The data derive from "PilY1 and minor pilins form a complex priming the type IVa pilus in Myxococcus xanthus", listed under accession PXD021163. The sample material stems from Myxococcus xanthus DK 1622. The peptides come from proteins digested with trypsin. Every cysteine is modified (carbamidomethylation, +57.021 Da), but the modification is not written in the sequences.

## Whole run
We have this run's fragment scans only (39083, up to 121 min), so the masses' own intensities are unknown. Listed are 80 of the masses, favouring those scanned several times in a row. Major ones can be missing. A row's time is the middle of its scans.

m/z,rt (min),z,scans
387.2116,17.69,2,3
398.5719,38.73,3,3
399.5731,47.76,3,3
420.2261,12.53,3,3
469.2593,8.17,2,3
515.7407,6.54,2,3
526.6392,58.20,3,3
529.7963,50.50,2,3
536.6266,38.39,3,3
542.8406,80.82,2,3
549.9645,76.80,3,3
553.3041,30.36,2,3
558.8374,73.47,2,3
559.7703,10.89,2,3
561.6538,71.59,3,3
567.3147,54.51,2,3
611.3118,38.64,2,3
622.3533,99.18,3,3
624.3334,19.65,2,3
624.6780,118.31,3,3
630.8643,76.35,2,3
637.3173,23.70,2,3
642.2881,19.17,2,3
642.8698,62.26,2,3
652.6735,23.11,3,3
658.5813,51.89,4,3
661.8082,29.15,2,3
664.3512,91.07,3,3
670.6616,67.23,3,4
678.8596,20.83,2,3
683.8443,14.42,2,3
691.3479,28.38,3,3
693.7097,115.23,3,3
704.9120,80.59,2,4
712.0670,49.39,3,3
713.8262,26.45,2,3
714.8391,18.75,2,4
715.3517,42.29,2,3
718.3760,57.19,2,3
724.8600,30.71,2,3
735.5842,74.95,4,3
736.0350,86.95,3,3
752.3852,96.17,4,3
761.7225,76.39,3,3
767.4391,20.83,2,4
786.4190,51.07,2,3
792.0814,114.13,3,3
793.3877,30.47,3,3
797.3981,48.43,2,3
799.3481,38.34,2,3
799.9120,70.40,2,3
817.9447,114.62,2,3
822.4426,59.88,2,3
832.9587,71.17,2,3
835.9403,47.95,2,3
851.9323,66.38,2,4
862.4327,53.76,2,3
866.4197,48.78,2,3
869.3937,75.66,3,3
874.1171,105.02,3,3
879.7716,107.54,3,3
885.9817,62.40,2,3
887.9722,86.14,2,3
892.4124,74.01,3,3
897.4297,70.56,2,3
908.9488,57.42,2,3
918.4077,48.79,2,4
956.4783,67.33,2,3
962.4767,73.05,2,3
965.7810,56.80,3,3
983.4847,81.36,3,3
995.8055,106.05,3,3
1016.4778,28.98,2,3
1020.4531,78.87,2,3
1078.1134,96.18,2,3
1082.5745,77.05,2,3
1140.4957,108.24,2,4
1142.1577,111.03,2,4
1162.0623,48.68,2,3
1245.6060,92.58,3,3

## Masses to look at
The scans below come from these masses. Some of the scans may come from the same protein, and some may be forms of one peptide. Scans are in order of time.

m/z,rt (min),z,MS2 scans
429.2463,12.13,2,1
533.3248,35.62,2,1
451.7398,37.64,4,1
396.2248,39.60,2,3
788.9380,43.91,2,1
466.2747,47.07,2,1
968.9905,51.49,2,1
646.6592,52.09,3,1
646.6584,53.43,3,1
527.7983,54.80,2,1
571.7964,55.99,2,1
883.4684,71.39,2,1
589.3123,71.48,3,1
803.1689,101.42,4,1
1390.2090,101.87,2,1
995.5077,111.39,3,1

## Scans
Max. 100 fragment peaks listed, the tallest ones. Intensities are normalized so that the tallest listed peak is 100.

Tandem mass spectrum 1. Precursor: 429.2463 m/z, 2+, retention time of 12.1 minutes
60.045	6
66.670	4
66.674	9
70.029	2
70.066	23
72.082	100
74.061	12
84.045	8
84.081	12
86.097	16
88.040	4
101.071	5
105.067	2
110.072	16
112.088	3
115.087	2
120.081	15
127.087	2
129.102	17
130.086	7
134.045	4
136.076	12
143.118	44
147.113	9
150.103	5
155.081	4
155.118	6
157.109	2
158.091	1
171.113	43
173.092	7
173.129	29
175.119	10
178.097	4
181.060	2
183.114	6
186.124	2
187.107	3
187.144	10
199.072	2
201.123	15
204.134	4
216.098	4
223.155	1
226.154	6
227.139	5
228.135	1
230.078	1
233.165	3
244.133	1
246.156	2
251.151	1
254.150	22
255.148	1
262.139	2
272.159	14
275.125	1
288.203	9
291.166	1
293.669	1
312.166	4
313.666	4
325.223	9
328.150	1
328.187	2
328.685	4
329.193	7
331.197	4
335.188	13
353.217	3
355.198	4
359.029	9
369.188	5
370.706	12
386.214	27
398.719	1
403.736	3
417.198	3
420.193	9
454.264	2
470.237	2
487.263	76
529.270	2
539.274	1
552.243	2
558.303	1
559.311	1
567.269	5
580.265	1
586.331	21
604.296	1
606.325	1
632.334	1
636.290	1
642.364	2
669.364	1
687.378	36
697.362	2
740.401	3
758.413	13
Peptide: VATVTGPGR
Confidence in the match: 99%
Protein: TssC1 N-terminal domain-containing protein (MXAN_0113, Q1DG27)
Assignments: P immonium at 70.066; V immonium at 72.082; T immonium at 74.061; R-17 immonium at 112.088; int(GP-28) at 127.087; a2 at 143.118; int(GP) at 155.081; y1-18 at 157.109; y1-17 at 158.091; b2 at 171.113; int(AT) at 173.092; int(TV-28) at 173.129; y1 at 175.119; int(TV-18) at 183.114; int(TV) at 201.123; y5^2 at 244.133; b3-18 at 254.150; b3 at 272.159; y6^2 at 293.669; y3-17 at 312.166; y3 at 329.193; y7-18^2 at 335.188; b4-18 at 353.217; int(VTGP) at 355.198; y4-17 at 369.188; y8-18^2 at 370.706; y4 at 386.214; b5-18 at 454.264; y5-17 at 470.237; y5 at 487.263; y6 at 586.331; y7-18 at 669.364; y7 at 687.378; y8-18 at 740.401; y8 at 758.413

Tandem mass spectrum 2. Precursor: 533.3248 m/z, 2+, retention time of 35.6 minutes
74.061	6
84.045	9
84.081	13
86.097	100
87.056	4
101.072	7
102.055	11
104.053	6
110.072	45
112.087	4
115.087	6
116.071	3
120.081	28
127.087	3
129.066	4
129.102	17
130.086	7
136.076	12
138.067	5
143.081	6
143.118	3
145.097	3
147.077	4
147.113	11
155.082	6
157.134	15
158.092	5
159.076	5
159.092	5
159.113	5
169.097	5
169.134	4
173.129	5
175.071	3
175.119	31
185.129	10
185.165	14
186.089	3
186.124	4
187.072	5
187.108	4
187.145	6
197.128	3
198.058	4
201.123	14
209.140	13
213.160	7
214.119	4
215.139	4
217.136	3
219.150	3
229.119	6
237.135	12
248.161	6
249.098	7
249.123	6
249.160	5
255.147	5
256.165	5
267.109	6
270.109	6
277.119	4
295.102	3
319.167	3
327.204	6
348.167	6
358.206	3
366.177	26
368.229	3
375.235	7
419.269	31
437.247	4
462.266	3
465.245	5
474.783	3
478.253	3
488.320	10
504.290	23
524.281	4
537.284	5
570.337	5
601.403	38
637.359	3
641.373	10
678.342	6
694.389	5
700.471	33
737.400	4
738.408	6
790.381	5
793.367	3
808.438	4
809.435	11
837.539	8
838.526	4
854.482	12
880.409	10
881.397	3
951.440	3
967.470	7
Peptide: VEHVLLTVR
Confidence in the match: 99%
Protein: O-methyltransferase family protein (MXAN_5983, Q1CZQ5)
Assignments: T immonium at 74.061; E-18 immonium at 84.045; L/I immonium at 86.097; E immonium at 102.055; H immonium at 110.072; R-17 immonium at 112.087; y1-17 at 158.092; y1 at 175.119; int(VL-28) at 185.165; int(LT-28) at 187.145; int(LT-18) at 197.128; a2 at 201.123; int(HV-28) at 209.140; int(VL) at 213.160; int(LT) at 215.139; b2 at 229.119; int(HV) at 237.135; int(EH-18) at 249.098; int(EH) at 267.109; b3-18 at 348.167; y3-17 at 358.206; b3 at 366.177; y3 at 375.235; y7^2 at 419.269; a4 at 437.247; b4 at 465.245; y8-18^2 at 474.783; y4 at 488.320; y5 at 601.403; y6 at 700.471

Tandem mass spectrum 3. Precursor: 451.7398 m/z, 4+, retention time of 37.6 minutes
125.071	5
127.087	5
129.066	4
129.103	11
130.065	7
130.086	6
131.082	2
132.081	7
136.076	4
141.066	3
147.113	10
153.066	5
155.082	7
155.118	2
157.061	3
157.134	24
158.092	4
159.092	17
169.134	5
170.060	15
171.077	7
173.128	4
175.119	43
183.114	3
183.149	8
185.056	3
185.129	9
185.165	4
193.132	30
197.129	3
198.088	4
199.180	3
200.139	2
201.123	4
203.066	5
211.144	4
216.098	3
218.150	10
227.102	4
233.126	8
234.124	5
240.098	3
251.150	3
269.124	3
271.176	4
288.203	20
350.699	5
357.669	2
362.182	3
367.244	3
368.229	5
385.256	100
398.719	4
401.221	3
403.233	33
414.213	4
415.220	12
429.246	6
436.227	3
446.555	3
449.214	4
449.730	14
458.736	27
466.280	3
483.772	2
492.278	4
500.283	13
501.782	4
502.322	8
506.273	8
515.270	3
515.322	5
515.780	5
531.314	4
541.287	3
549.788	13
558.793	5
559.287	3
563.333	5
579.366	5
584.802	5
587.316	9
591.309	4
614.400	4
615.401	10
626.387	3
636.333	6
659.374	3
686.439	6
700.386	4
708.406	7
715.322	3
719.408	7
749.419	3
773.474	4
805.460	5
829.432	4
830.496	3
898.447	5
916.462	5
Peptide: ALQHLHESLSTSDPLR
Confidence in the match: 99%
Protein: TssC1 N-terminal domain-containing protein (MXAN_0113, Q1DG27)
Assignments: a2 at 157.134; y1-17 at 158.092; int(SL-28) at 173.128; y1 at 175.119; int(SL-18) at 183.114; int(PL-28) at 183.149; int(SD-18) at 185.056; b2 at 185.129; y3^2 at 193.132; int(SL) at 201.123; int(SD) at 203.066; int(PL) at 211.144; int(HL) at 251.150; y2-17 at 271.176; y2 at 288.203; b6^2 at 350.699; y3-18 at 367.244; y3-17 at 368.229; y3 at 385.256; b7^2 at 415.220; y8-17^2 at 436.227; b8-18^2 at 449.730; b8^2 at 458.736; y4 at 500.283; b9-18^2 at 506.273; b10-18^2 at 549.788; b10^2 at 558.793; b5 at 563.333; y5 at 587.316; b6 at 700.386; b7 at 829.432; b8-18 at 898.447; b8 at 916.462

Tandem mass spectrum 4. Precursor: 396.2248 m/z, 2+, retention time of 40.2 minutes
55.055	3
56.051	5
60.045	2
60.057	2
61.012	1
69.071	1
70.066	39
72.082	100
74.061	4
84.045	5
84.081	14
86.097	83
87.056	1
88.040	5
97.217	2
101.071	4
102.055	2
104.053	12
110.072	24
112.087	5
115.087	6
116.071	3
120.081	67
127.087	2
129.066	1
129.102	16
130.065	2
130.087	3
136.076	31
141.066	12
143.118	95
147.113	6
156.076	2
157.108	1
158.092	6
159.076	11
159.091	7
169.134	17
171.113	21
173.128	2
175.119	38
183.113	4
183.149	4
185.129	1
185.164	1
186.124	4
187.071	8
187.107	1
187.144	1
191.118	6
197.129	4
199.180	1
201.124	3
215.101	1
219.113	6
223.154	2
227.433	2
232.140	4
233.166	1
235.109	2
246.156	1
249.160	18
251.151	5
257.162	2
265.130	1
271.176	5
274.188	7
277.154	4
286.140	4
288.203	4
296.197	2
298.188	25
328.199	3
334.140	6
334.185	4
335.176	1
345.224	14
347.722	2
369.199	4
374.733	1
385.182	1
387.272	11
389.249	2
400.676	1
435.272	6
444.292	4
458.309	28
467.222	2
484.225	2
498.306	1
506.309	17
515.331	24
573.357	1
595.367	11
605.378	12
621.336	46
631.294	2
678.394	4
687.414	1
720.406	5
Peptide: AVDAFLR
Confidence in the match: 95%
Protein: TssC1 N-terminal domain-containing protein (MXAN_0113, Q1DG27)
Assignments: V immonium at 72.082; L/I immonium at 86.097; D immonium at 88.040; R-17 immonium at 112.087; F immonium at 120.081; a2 at 143.118; y1-18 at 157.108; y1-17 at 158.092; b2 at 171.113; y1 at 175.119; int(VD-28) at 187.107; int(AF-28) at 191.118; int(VD) at 215.101; int(AF) at 219.113; y2-17 at 271.176; b3 at 286.140; y2 at 288.203; y3 at 435.272; y4 at 506.309; y5 at 621.336; y6 at 720.406
Likely co-fragmented peptide: ADFAIVR (2+, m/z 396.22): b2 at 187.071; y2 at 274.188; b3 at 334.140; y3 at 387.272; y4 at 458.309; y5 at 605.378

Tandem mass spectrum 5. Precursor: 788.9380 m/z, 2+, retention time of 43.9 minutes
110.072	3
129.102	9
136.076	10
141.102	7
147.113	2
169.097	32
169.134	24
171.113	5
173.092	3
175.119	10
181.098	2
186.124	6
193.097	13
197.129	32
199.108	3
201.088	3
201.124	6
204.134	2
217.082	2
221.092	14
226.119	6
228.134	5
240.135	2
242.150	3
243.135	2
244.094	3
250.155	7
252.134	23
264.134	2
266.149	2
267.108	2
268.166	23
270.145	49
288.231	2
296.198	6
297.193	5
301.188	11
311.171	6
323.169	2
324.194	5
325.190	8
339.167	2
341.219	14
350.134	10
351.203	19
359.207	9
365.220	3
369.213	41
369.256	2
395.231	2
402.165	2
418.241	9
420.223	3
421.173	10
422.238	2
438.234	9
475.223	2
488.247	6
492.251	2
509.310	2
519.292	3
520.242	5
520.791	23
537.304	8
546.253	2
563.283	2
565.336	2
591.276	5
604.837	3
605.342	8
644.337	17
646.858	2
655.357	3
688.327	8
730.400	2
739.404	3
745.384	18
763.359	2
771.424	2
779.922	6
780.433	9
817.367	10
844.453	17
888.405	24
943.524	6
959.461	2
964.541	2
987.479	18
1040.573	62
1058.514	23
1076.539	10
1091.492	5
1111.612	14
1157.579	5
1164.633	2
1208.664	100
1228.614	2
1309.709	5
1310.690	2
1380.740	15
Peptide: VPATPAPVVTPEAATR
Confidence in the match: 99%
Protein: TssC1 N-terminal domain-containing protein (MXAN_0113, Q1DG27)
Assignments: int(PA-28) at 141.102; int(PA) at 169.097; a2 at 169.134; int(TP-28) at 171.113; int(AT) at 173.092; y1 at 175.119; int(TP-18) at 181.098; b2 at 197.129; int(TP) at 199.108; int(EA) at 201.088; int(VT) at 201.124; b3-18 at 250.155; int(PAT-18) at 252.134; int(PAP) at 266.149; b3 at 268.166; int(PAT) at 270.145; int(PVV) at 296.198; a4 at 341.219; b4-18 at 351.203; int(PAPV) at 365.220; b4 at 369.213; y4 at 418.241; int(PATPA) at 438.234; a6 at 509.310; b6-18 at 519.292; y10^2 at 520.791; b6 at 537.304; int(PAPVVT) at 565.336; y12^2 at 604.837; y6 at 644.337; y13^2 at 655.357; y15-18^2 at 730.400; y15^2 at 739.404; y7 at 745.384; y8 at 844.453; y9 at 943.524; y10 at 1040.573; y11 at 1111.612; y12 at 1208.664; y13 at 1309.709; y14 at 1380.740

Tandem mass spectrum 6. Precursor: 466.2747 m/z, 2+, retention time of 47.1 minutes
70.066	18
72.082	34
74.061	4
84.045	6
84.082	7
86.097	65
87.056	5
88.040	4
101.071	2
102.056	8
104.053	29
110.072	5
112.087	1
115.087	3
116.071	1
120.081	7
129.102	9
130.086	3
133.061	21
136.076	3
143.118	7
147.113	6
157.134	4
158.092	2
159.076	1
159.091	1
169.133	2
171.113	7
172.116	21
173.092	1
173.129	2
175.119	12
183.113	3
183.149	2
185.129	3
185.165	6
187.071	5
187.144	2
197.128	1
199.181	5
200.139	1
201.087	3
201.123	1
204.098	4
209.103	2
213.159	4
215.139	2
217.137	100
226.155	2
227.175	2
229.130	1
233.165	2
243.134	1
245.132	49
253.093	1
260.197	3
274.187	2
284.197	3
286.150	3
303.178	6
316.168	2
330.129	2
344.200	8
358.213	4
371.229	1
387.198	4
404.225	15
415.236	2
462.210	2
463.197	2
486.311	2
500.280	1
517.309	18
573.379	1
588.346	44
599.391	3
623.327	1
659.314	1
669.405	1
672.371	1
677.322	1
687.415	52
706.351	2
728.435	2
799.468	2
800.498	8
Peptide: MLVALTGAR
Confidence in the match: 99%
Protein: O-methyltransferase family protein (MXAN_5983, Q1CZQ5)
Assignments: V immonium at 72.082; T immonium at 74.061; L/I immonium at 86.097; M immonium at 104.053; R-17 immonium at 112.087; int(VA-28) at 143.118; int(AL-28) at 157.134; y1-17 at 158.092; int(TG) at 159.076; int(VA) at 171.113; y1 at 175.119; int(AL) at 185.129; int(LV-28) at 185.165; int(LT-28) at 187.144; int(LT-18) at 197.128; int(LV) at 213.159; int(LT) at 215.139; a2 at 217.137; y2-17 at 229.130; b2 at 245.132; int(LVA) at 284.197; y3-17 at 286.150; y3 at 303.178; b3 at 344.200; y4-17 at 387.198; y4 at 404.225; b4 at 415.236; y5-17 at 500.280; y5 at 517.309; y6 at 588.346; y7-18 at 669.405; y7 at 687.415; y8 at 800.498

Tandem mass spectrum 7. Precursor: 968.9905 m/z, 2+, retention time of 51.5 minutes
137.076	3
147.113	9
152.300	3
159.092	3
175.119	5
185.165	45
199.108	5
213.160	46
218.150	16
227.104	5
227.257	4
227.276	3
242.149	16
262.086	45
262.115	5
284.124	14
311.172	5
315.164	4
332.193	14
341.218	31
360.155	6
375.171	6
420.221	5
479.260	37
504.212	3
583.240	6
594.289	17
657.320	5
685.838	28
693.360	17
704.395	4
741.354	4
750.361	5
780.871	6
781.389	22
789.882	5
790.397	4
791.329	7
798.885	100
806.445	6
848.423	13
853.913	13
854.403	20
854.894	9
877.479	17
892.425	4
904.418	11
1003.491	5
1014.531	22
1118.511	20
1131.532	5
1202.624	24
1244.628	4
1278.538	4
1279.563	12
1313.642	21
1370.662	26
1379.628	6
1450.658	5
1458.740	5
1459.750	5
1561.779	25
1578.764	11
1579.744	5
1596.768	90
Peptide: VLQPEGPSDHAIVDFNAK
Confidence in the match: 99%
Protein: O-methyltransferase family protein (MXAN_5983, Q1CZQ5)
Assignments: y1 at 147.113; a2 at 185.165; int(PE-28) at 199.108; b2 at 213.160; y2 at 218.150; int(PE) at 227.104; int(LQ) at 242.149; int(PEG) at 284.124; y3-17 at 315.164; y3 at 332.193; b3 at 341.218; y4 at 479.260; int(PEGPSD) at 583.240; y5 at 594.289; y12^2 at 657.320; y13^2 at 685.838; y6 at 693.360; y14-18^2 at 741.354; y14^2 at 750.361; y15-18^2 at 789.882; y15^2 at 798.885; y7 at 806.445; y16-18^2 at 853.913; y16-17^2 at 854.403; y8 at 877.479; y9 at 1014.531; b11 at 1131.532; b12 at 1244.628; y12 at 1313.642; y13 at 1370.662; b14 at 1458.740; b14 isotope at 1459.750; y15-18 at 1578.764; y15-17 at 1579.744; y15 at 1596.768

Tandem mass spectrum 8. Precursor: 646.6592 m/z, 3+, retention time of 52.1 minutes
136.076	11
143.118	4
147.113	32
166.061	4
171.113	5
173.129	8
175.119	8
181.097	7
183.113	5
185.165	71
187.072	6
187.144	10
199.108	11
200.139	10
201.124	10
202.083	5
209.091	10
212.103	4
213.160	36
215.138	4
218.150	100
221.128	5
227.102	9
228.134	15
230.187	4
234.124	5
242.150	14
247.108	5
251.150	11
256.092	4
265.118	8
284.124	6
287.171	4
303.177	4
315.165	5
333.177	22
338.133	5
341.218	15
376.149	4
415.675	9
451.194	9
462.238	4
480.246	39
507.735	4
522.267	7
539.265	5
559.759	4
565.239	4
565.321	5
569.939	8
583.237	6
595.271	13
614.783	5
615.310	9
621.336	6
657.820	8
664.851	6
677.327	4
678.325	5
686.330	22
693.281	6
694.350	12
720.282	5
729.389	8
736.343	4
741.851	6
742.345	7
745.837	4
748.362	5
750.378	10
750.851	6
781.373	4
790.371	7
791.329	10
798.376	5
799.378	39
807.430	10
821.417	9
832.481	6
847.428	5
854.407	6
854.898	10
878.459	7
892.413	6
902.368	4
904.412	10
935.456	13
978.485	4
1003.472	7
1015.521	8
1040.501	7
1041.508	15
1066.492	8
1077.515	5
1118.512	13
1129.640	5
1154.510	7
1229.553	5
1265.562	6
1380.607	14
Relative to scan 7, this peptide measures about 0.99 Da heavier. The peaks in common include scan 7's b2, b3, y1 and y2. Moved by the same mass: that scan's y3 to 333.177, y4 to 480.246, y5 to 595.271, y7 to 807.430, y8 to 878.459.
Peptide: VLQPEGPSDHAIVDFN[Deamidated]AK
Confidence in the match: 99%
Protein: O-methyltransferase family protein (MXAN_5983, Q1CZQ5)
Assignments: y1 at 147.113; a2 at 185.165; int(EG) at 187.072; int(PE-28) at 199.108; y2-18 at 200.139; y2-17 at 201.124; int(PE-18) at 209.091; b2 at 213.160; y2 at 218.150; int(PE) at 227.102; int(LQ) at 242.150; int(PEG) at 284.124; y3-18 at 315.165; y3 at 333.177; b3 at 341.218; y4-18 at 462.238; y4 at 480.246; int(PEGPSD) at 583.237; y5 at 595.271; y12^2 at 657.820; y13^2 at 686.330; y14-18^2 at 741.851; y14-17^2 at 742.345; y14^2 at 750.851; y15-18^2 at 790.371; y15^2 at 799.378; y7 at 807.430; y16-18^2 at 854.407; y16-17^2 at 854.898; y8 at 878.459; y9 at 1015.521

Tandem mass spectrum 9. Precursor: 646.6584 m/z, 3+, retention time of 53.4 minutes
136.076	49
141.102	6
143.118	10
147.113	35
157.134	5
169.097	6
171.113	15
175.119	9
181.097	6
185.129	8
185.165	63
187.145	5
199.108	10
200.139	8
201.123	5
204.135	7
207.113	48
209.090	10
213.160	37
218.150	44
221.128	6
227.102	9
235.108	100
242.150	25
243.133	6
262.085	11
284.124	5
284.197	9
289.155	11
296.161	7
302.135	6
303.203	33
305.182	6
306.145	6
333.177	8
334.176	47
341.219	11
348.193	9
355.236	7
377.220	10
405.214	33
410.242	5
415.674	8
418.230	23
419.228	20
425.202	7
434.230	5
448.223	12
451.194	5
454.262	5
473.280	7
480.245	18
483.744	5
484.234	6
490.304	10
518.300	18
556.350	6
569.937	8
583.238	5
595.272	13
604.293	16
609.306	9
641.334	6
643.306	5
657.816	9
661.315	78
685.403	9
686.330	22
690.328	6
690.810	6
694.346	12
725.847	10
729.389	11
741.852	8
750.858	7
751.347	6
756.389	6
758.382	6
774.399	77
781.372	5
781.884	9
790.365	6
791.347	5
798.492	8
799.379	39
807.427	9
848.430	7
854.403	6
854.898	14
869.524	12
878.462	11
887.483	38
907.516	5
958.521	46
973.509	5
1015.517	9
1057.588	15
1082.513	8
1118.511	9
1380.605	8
The same precursor as scan 8. Shared peaks include scan 8's y5, y7, y8, y9, y12^2, y13^2, y14^2 and y15^2.
Peptide: VLQPEGPSDHAIVDFN[Deamidated]AK
Confidence in the match: 99%
Protein: O-methyltransferase family protein (MXAN_5983, Q1CZQ5)
Assignments: y1 at 147.113; a2 at 185.165; y2-18 at 200.139; y2-17 at 201.123; b2 at 213.160; y2 at 218.150; int(PEG) at 284.124; int(AIV) at 284.197; y3 at 333.177; b3 at 341.219; y4 at 480.245; int(PEGPSD) at 583.238; y5 at 595.272; y12^2 at 657.816; y13^2 at 686.330; y6 at 694.346; y14-18^2 at 741.852; y14^2 at 750.858; y15^2 at 799.379; y7 at 807.427; y16-18^2 at 854.403; y16-17^2 at 854.898; y8 at 878.462; y9 at 1015.517

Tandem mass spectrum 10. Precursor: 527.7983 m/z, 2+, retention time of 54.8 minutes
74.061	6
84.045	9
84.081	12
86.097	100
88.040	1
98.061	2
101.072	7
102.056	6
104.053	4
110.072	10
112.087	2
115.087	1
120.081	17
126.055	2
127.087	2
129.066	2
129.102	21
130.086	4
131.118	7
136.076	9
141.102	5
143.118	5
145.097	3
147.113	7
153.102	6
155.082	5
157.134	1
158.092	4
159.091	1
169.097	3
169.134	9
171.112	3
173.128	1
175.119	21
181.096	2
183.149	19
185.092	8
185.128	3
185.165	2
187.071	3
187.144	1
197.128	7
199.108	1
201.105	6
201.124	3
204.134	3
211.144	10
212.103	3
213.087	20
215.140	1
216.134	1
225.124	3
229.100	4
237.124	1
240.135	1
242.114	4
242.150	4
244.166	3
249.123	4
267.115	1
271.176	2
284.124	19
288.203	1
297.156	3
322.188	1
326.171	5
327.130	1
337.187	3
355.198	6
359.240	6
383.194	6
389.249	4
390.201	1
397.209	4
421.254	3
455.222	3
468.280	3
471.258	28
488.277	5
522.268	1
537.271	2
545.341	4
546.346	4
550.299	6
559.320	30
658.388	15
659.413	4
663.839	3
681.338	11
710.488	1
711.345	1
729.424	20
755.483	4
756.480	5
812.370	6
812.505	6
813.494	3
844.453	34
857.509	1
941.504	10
Peptide: LPDAVAEALR
Confidence in the match: 99%
Protein: TssC1 N-terminal domain-containing protein (MXAN_0113, Q1DG27)
Assignments: E-18 immonium at 84.045; L/I immonium at 86.097; D immonium at 88.040; E immonium at 102.056; R-17 immonium at 112.087; int(AV-28) at 143.118; int(AL-28) at 157.134; y1-17 at 158.092; int(AV) at 171.112; y1 at 175.119; a2 at 183.149; int(PD-28) at 185.092; int(AL) at 185.128; int(DA) at 187.071; b2 at 211.144; int(PD) at 213.087; int(AVA) at 242.150; y2-17 at 271.176; int(PDA) at 284.124; y2 at 288.203; b3 at 326.171; y3 at 359.240; int(PDAV) at 383.194; b4 at 397.209; y9^2 at 471.258; y5 at 559.320; y6 at 658.388; y7 at 729.424; y8 at 844.453; y9 at 941.504

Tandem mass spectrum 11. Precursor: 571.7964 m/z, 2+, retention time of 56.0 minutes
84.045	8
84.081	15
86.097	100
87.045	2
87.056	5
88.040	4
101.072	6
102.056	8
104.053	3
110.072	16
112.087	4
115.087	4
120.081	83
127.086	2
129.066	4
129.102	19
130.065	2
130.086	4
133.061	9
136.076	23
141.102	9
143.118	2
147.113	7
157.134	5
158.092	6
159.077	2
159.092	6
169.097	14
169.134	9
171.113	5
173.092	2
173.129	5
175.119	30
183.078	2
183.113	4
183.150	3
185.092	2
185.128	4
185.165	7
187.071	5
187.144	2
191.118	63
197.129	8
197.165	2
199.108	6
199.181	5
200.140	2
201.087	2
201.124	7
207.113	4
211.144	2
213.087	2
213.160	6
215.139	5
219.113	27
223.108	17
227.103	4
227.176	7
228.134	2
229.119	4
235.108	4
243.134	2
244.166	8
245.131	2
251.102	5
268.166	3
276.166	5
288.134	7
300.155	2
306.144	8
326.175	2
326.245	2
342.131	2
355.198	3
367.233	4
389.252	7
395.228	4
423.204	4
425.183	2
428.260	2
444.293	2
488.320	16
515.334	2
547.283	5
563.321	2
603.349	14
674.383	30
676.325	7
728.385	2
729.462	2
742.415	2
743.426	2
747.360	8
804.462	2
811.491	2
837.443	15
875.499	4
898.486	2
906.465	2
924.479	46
Peptide: AFSYADVITR
Confidence in the match: 99%
Protein: TssC1 N-terminal domain-containing protein (MXAN_0113, Q1DG27)
Assignments: L/I immonium at 86.097; D immonium at 88.040; R-17 immonium at 112.087; F immonium at 120.081; Y immonium at 136.076; y1-17 at 158.092; int(AD-28) at 159.077; y1 at 175.119; int(VI-28) at 185.165; int(AD) at 187.071; int(IT-28) at 187.144; a2 at 191.118; int(IT-18) at 197.129; int(FS-28) at 207.113; int(VI) at 213.160; int(IT) at 215.139; b2 at 219.113; int(SY-28) at 223.108; int(FS) at 235.108; int(SY) at 251.102; y2 at 276.166; b3-18 at 288.134; b3 at 306.144; y3 at 389.252; y4 at 488.320; y5 at 603.349; y6 at 674.383; y7 at 837.443; y8-18 at 906.465; y8 at 924.479

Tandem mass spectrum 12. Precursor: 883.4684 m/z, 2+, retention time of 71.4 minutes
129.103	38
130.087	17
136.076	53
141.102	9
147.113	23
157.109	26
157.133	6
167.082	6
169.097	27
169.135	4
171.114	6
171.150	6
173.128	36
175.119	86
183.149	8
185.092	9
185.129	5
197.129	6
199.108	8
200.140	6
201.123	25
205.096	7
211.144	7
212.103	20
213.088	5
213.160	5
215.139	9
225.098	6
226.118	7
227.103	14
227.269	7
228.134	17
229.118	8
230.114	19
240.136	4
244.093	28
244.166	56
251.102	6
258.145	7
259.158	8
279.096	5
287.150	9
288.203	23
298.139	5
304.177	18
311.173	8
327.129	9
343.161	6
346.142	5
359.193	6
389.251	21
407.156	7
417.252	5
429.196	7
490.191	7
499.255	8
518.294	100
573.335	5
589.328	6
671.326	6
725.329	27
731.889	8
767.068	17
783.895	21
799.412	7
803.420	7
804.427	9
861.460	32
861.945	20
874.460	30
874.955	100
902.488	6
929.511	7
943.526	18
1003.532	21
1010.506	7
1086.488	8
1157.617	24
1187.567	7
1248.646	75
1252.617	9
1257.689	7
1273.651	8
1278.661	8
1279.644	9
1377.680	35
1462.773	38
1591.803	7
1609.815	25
Peptide: RFPLTVNTFGDELTR
Confidence in the match: 99%
Protein: TssC1 N-terminal domain-containing protein (MXAN_0113, Q1DG27)
Assignments: y1-18 at 157.109; y1 at 175.119; b2-17 at 287.150; b2 at 304.177; y3 at 389.251; y4 at 518.294; y13^2 at 731.889; precursor-18^2 at 874.460; precursor-17^2 at 874.955; b8 at 929.511; b11 at 1248.646; y11 at 1252.617; b12 at 1377.680; y13 at 1462.773; b14 at 1591.803; y14 at 1609.815

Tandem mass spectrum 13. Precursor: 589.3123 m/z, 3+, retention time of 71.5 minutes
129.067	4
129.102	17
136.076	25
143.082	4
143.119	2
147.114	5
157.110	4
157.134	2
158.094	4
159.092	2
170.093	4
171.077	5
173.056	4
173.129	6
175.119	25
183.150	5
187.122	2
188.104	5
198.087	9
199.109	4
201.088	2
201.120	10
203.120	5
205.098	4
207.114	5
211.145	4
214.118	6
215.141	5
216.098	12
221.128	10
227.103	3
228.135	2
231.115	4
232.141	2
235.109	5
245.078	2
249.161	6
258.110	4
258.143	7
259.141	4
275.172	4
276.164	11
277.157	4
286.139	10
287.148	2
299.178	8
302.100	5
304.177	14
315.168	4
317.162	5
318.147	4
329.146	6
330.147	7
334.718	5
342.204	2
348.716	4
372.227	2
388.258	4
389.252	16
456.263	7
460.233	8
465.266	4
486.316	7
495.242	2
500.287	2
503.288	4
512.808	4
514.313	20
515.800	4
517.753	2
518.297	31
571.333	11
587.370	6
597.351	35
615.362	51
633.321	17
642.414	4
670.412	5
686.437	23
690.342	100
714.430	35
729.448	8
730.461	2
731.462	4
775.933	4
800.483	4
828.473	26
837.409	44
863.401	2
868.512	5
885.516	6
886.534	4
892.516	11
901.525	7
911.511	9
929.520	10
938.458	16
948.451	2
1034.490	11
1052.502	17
The same neutral mass as scan 12, in a different charge state and at about the same time. The peaks in common include scan 12's b2, b8, y1, y3 and y4.
Peptide: RFPLTVNTFGDELTR
Confidence in the match: 99%
Protein: TssC1 N-terminal domain-containing protein (MXAN_0113, Q1DG27)
Assignments: y1-18 at 157.110; y1-17 at 158.094; int(GD) at 173.056; y1 at 175.119; int(PL-28) at 183.150; int(NT-28) at 188.104; int(NT-18) at 198.087; b3^2 at 201.120; int(FG) at 205.098; int(PL) at 211.145; int(VN) at 214.118; int(LT) at 215.141; int(NT) at 216.098; int(DE) at 245.078; y2-17 at 259.141; y2 at 276.164; b2-17 at 287.148; b5-18^2 at 299.178; int(GDE) at 302.100; b2 at 304.177; int(TVN) at 315.168; y5^2 at 317.162; b6-18^2 at 348.716; y3-17 at 372.227; y3 at 389.252; b8-18^2 at 456.263; b8^2 at 465.266; a4 at 486.316; y4-18 at 500.287; b4 at 514.313; y9-18^2 at 517.753; y4 at 518.297; a5 at 587.370; b5-18 at 597.351; b5 at 615.362; y5 at 633.321; a6 at 686.437; y6 at 690.342; b6 at 714.430; a7 at 800.483; b7 at 828.473; y7 at 837.409; a8 at 901.525; b8-18 at 911.511; b8 at 929.520; y8 at 938.458; y9-18 at 1034.490; y9 at 1052.502

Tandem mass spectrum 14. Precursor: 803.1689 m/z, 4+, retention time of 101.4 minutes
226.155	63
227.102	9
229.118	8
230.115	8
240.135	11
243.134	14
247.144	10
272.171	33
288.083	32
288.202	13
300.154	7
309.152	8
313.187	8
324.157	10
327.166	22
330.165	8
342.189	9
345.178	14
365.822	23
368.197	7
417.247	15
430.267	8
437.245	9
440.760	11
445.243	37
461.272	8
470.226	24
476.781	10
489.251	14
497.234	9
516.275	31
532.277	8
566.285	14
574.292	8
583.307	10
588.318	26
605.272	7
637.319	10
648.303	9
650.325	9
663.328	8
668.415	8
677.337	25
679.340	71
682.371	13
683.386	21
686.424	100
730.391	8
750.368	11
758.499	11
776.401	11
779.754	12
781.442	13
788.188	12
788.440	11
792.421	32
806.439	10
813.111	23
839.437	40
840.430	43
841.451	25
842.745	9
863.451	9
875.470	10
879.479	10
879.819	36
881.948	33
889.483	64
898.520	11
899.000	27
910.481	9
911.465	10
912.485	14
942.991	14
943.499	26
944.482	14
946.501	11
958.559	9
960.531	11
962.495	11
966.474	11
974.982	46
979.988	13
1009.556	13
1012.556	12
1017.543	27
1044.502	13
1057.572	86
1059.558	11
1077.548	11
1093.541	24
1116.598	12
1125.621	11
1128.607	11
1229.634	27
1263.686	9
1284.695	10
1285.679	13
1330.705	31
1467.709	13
Peptide: PKFTLVPPEIEAYADAHTTAPAPLFDELR
Confidence in the match: 99%
Protein: O-methyltransferase family protein (MXAN_5983, Q1CZQ5)
Assignments: b2 at 226.155; int(APA) at 240.135; y2 at 288.202; int(PPE) at 324.157; y3 at 417.247; b8^2 at 440.760; y7^2 at 445.243; y4 at 532.277; int(PPEIE) at 566.285; int(PPEIEA) at 637.319; b6-18 at 668.415; y5 at 679.340; b6 at 686.424; y6 at 792.421; b16-17^2 at 863.451; y7 at 889.483; y8-17 at 943.499; y17^2 at 944.482; y26^3 at 946.501; y8 at 960.531; y18^2 at 979.988; b9 at 1009.556; y19^2 at 1044.502; y9 at 1057.572; y10 at 1128.607; y11 at 1229.634; y12 at 1330.705

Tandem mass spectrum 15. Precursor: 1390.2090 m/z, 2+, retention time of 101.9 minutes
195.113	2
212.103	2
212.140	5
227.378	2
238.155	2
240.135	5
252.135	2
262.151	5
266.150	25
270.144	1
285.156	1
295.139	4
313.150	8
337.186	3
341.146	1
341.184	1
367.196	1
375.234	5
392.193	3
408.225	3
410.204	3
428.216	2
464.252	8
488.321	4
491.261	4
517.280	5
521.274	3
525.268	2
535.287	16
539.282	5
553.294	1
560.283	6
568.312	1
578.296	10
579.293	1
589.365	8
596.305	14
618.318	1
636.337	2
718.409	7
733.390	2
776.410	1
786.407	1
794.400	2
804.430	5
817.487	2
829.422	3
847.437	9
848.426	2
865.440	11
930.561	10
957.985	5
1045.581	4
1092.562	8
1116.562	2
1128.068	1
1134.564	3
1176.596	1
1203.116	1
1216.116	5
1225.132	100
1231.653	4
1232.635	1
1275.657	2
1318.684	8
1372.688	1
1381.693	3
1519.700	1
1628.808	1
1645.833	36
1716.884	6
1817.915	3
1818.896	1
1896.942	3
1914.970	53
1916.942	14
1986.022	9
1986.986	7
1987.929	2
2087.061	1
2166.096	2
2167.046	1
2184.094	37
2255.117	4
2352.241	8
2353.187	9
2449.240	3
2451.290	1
Peptide: AASTPPAPTAPTAPTESGEDLVETLLSR
Confidence in the match: 99%
Protein: TssC1 N-terminal domain-containing protein (MXAN_0113, Q1DG27)
Assignments: int(PP) at 195.113; b3-18 at 212.103; int(APT-18) at 252.135; y2 at 262.151; int(PPA) at 266.150; int(APT) at 270.144; b4-18 at 313.150; int(APTA) at 341.184; int(TPPA) at 367.196; y3 at 375.234; b5-18 at 410.204; b5 at 428.216; int(PPAPT) at 464.252; y4 at 488.321; b6 at 525.268; int(PPAPTA) at 535.287; int(PTAPTA) at 539.282; a7 at 568.312; b7-18 at 578.296; y5 at 589.365; b7 at 596.305; y6 at 718.409; b9 at 794.400; y7 at 817.487; b10-18 at 847.437; b10 at 865.440; y8 at 930.561; y18^2 at 957.985; y9 at 1045.581; y21^2 at 1092.562; b13-18 at 1116.562; y22^2 at 1128.068; b13 at 1134.564; y23^2 at 1176.596; y24-18^2 at 1216.116; y24^2 at 1225.132; b14 at 1231.653; y25^2 at 1275.657; y12 at 1318.684; precursor-17^2 at 1381.693; y15-17 at 1628.808; y15 at 1645.833; y16 at 1716.884; y17 at 1817.915; y18-18 at 1896.942; y18 at 1914.970; y19 at 1986.022; y20 at 2087.061; y21-18 at 2166.096; y21-17 at 2167.046; y21 at 2184.094; y22 at 2255.117; y24 at 2449.240

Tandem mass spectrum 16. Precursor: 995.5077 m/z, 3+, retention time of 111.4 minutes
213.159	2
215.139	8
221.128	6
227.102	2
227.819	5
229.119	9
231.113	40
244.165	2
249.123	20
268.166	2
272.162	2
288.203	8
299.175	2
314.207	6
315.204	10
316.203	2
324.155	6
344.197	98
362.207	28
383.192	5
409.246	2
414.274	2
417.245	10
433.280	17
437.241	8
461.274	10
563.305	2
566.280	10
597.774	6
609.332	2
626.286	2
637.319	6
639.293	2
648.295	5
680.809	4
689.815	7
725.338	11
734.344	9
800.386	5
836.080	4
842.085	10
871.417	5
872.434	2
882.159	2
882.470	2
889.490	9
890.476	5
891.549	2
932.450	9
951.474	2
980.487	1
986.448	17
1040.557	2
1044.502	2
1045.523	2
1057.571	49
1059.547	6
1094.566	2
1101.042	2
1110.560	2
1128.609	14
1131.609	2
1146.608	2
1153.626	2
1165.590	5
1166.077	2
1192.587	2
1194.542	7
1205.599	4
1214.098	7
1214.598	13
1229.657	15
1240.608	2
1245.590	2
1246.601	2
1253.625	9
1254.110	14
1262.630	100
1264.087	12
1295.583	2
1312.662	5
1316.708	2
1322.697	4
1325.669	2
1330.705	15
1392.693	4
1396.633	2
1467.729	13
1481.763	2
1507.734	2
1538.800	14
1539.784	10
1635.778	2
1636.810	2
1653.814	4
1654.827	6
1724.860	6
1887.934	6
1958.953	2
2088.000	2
Relative to scan 14, this peptide measures about 225.15 Da lighter. Recurring here: that scan's y2, y3, y7, y9, y10, y11, y12 and y19^2. Moved by the same mass: scan 14's b6 to 461.274 (b4 here).
Peptide: FTLVPPEIEAYADAHTTAPAPLFDELR
Confidence in the match: 99%
Protein: O-methyltransferase family protein (MXAN_5983, Q1CZQ5)
Assignments: int(LV) at 213.159; int(TL) at 215.139; a2 at 221.128; int(PE) at 227.102; b2-18 at 231.113; b2 at 249.123; y2 at 288.203; int(TLV) at 314.207; int(PPE) at 324.155; b3-18 at 344.197; b3 at 362.207; y3 at 417.245; a4 at 433.280; int(PPEI) at 437.241; b4 at 461.274; int(PPEIE) at 566.280; int(PPEIEA) at 637.319; y7 at 889.490; y9-17 at 1040.557; y19^2 at 1044.502; y9 at 1057.571; y20^2 at 1101.042; y10 at 1128.609; y21^2 at 1165.590; y22-17^2 at 1205.599; y22^2 at 1214.098; y22^2 isotope at 1214.598; y11 at 1229.657; y23-18^2 at 1253.625; y23-17^2 at 1254.110; y23^2 at 1262.630; y12 at 1330.705; y14 at 1538.800; b15-18 at 1636.810; y15 at 1653.814; b15 at 1654.827; y16 at 1724.860; y17 at 1887.934; y18 at 1958.953; y19 at 2088.000

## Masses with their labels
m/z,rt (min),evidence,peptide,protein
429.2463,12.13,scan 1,VATVTGPGR,TssC1 N-terminal domain-containing protein (Q1DG27)
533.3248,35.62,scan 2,VEHVLLTVR,O-methyltransferase family protein (Q1CZQ5)
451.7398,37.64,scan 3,ALQHLHESLSTSDPLR,TssC1 N-terminal domain-containing protein (Q1DG27)
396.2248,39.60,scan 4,AVDAFLR,TssC1 N-terminal domain-containing protein (Q1DG27)
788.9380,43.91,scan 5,VPATPAPVVTPEAATR,TssC1 N-terminal domain-containing protein (Q1DG27)
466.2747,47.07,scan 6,MLVALTGAR,O-methyltransferase family protein (Q1CZQ5)
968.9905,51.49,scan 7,VLQPEGPSDHAIVDFNAK,O-methyltransferase family protein (Q1CZQ5)
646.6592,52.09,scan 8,VLQPEGPSDHAIVDFN[Deamidated]AK,O-methyltransferase family protein (Q1CZQ5)
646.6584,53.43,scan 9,VLQPEGPSDHAIVDFN[Deamidated]AK,O-methyltransferase family protein (Q1CZQ5)
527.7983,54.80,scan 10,LPDAVAEALR,TssC1 N-terminal domain-containing protein (Q1DG27)
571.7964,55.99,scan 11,AFSYADVITR,TssC1 N-terminal domain-containing protein (Q1DG27)
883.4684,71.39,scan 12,RFPLTVNTFGDELTR,TssC1 N-terminal domain-containing protein (Q1DG27)
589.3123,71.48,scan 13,RFPLTVNTFGDELTR,TssC1 N-terminal domain-containing protein (Q1DG27)
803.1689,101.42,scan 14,PKFTLVPPEIEAYADAHTTAPAPLFDELR,O-methyltransferase family protein (Q1CZQ5)
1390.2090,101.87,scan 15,AASTPPAPTAPTAPTESGEDLVETLLSR,TssC1 N-terminal domain-containing protein (Q1DG27)
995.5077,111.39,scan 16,FTLVPPEIEAYADAHTTAPAPLFDELR,O-methyltransferase family protein (Q1CZQ5)

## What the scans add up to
- Scans 1, 3, 4, 5, 10, 11, 12, 13 and 15: 8 peptides of TssC1 N-terminal domain-containing protein (MXAN_0113, Q1DG27). These scans cover residues 35-49, 79-88, 94-109, 120-166, 178-184 and 190-205 of its 560 residues.
- Scans 2, 6, 7, 8, 9, 14 and 16: 5 peptides of O-methyltransferase family protein (MXAN_5983, Q1CZQ5). These scans cover residues 2-30, 54-62, 172-189 and 196-204 of its 213 residues.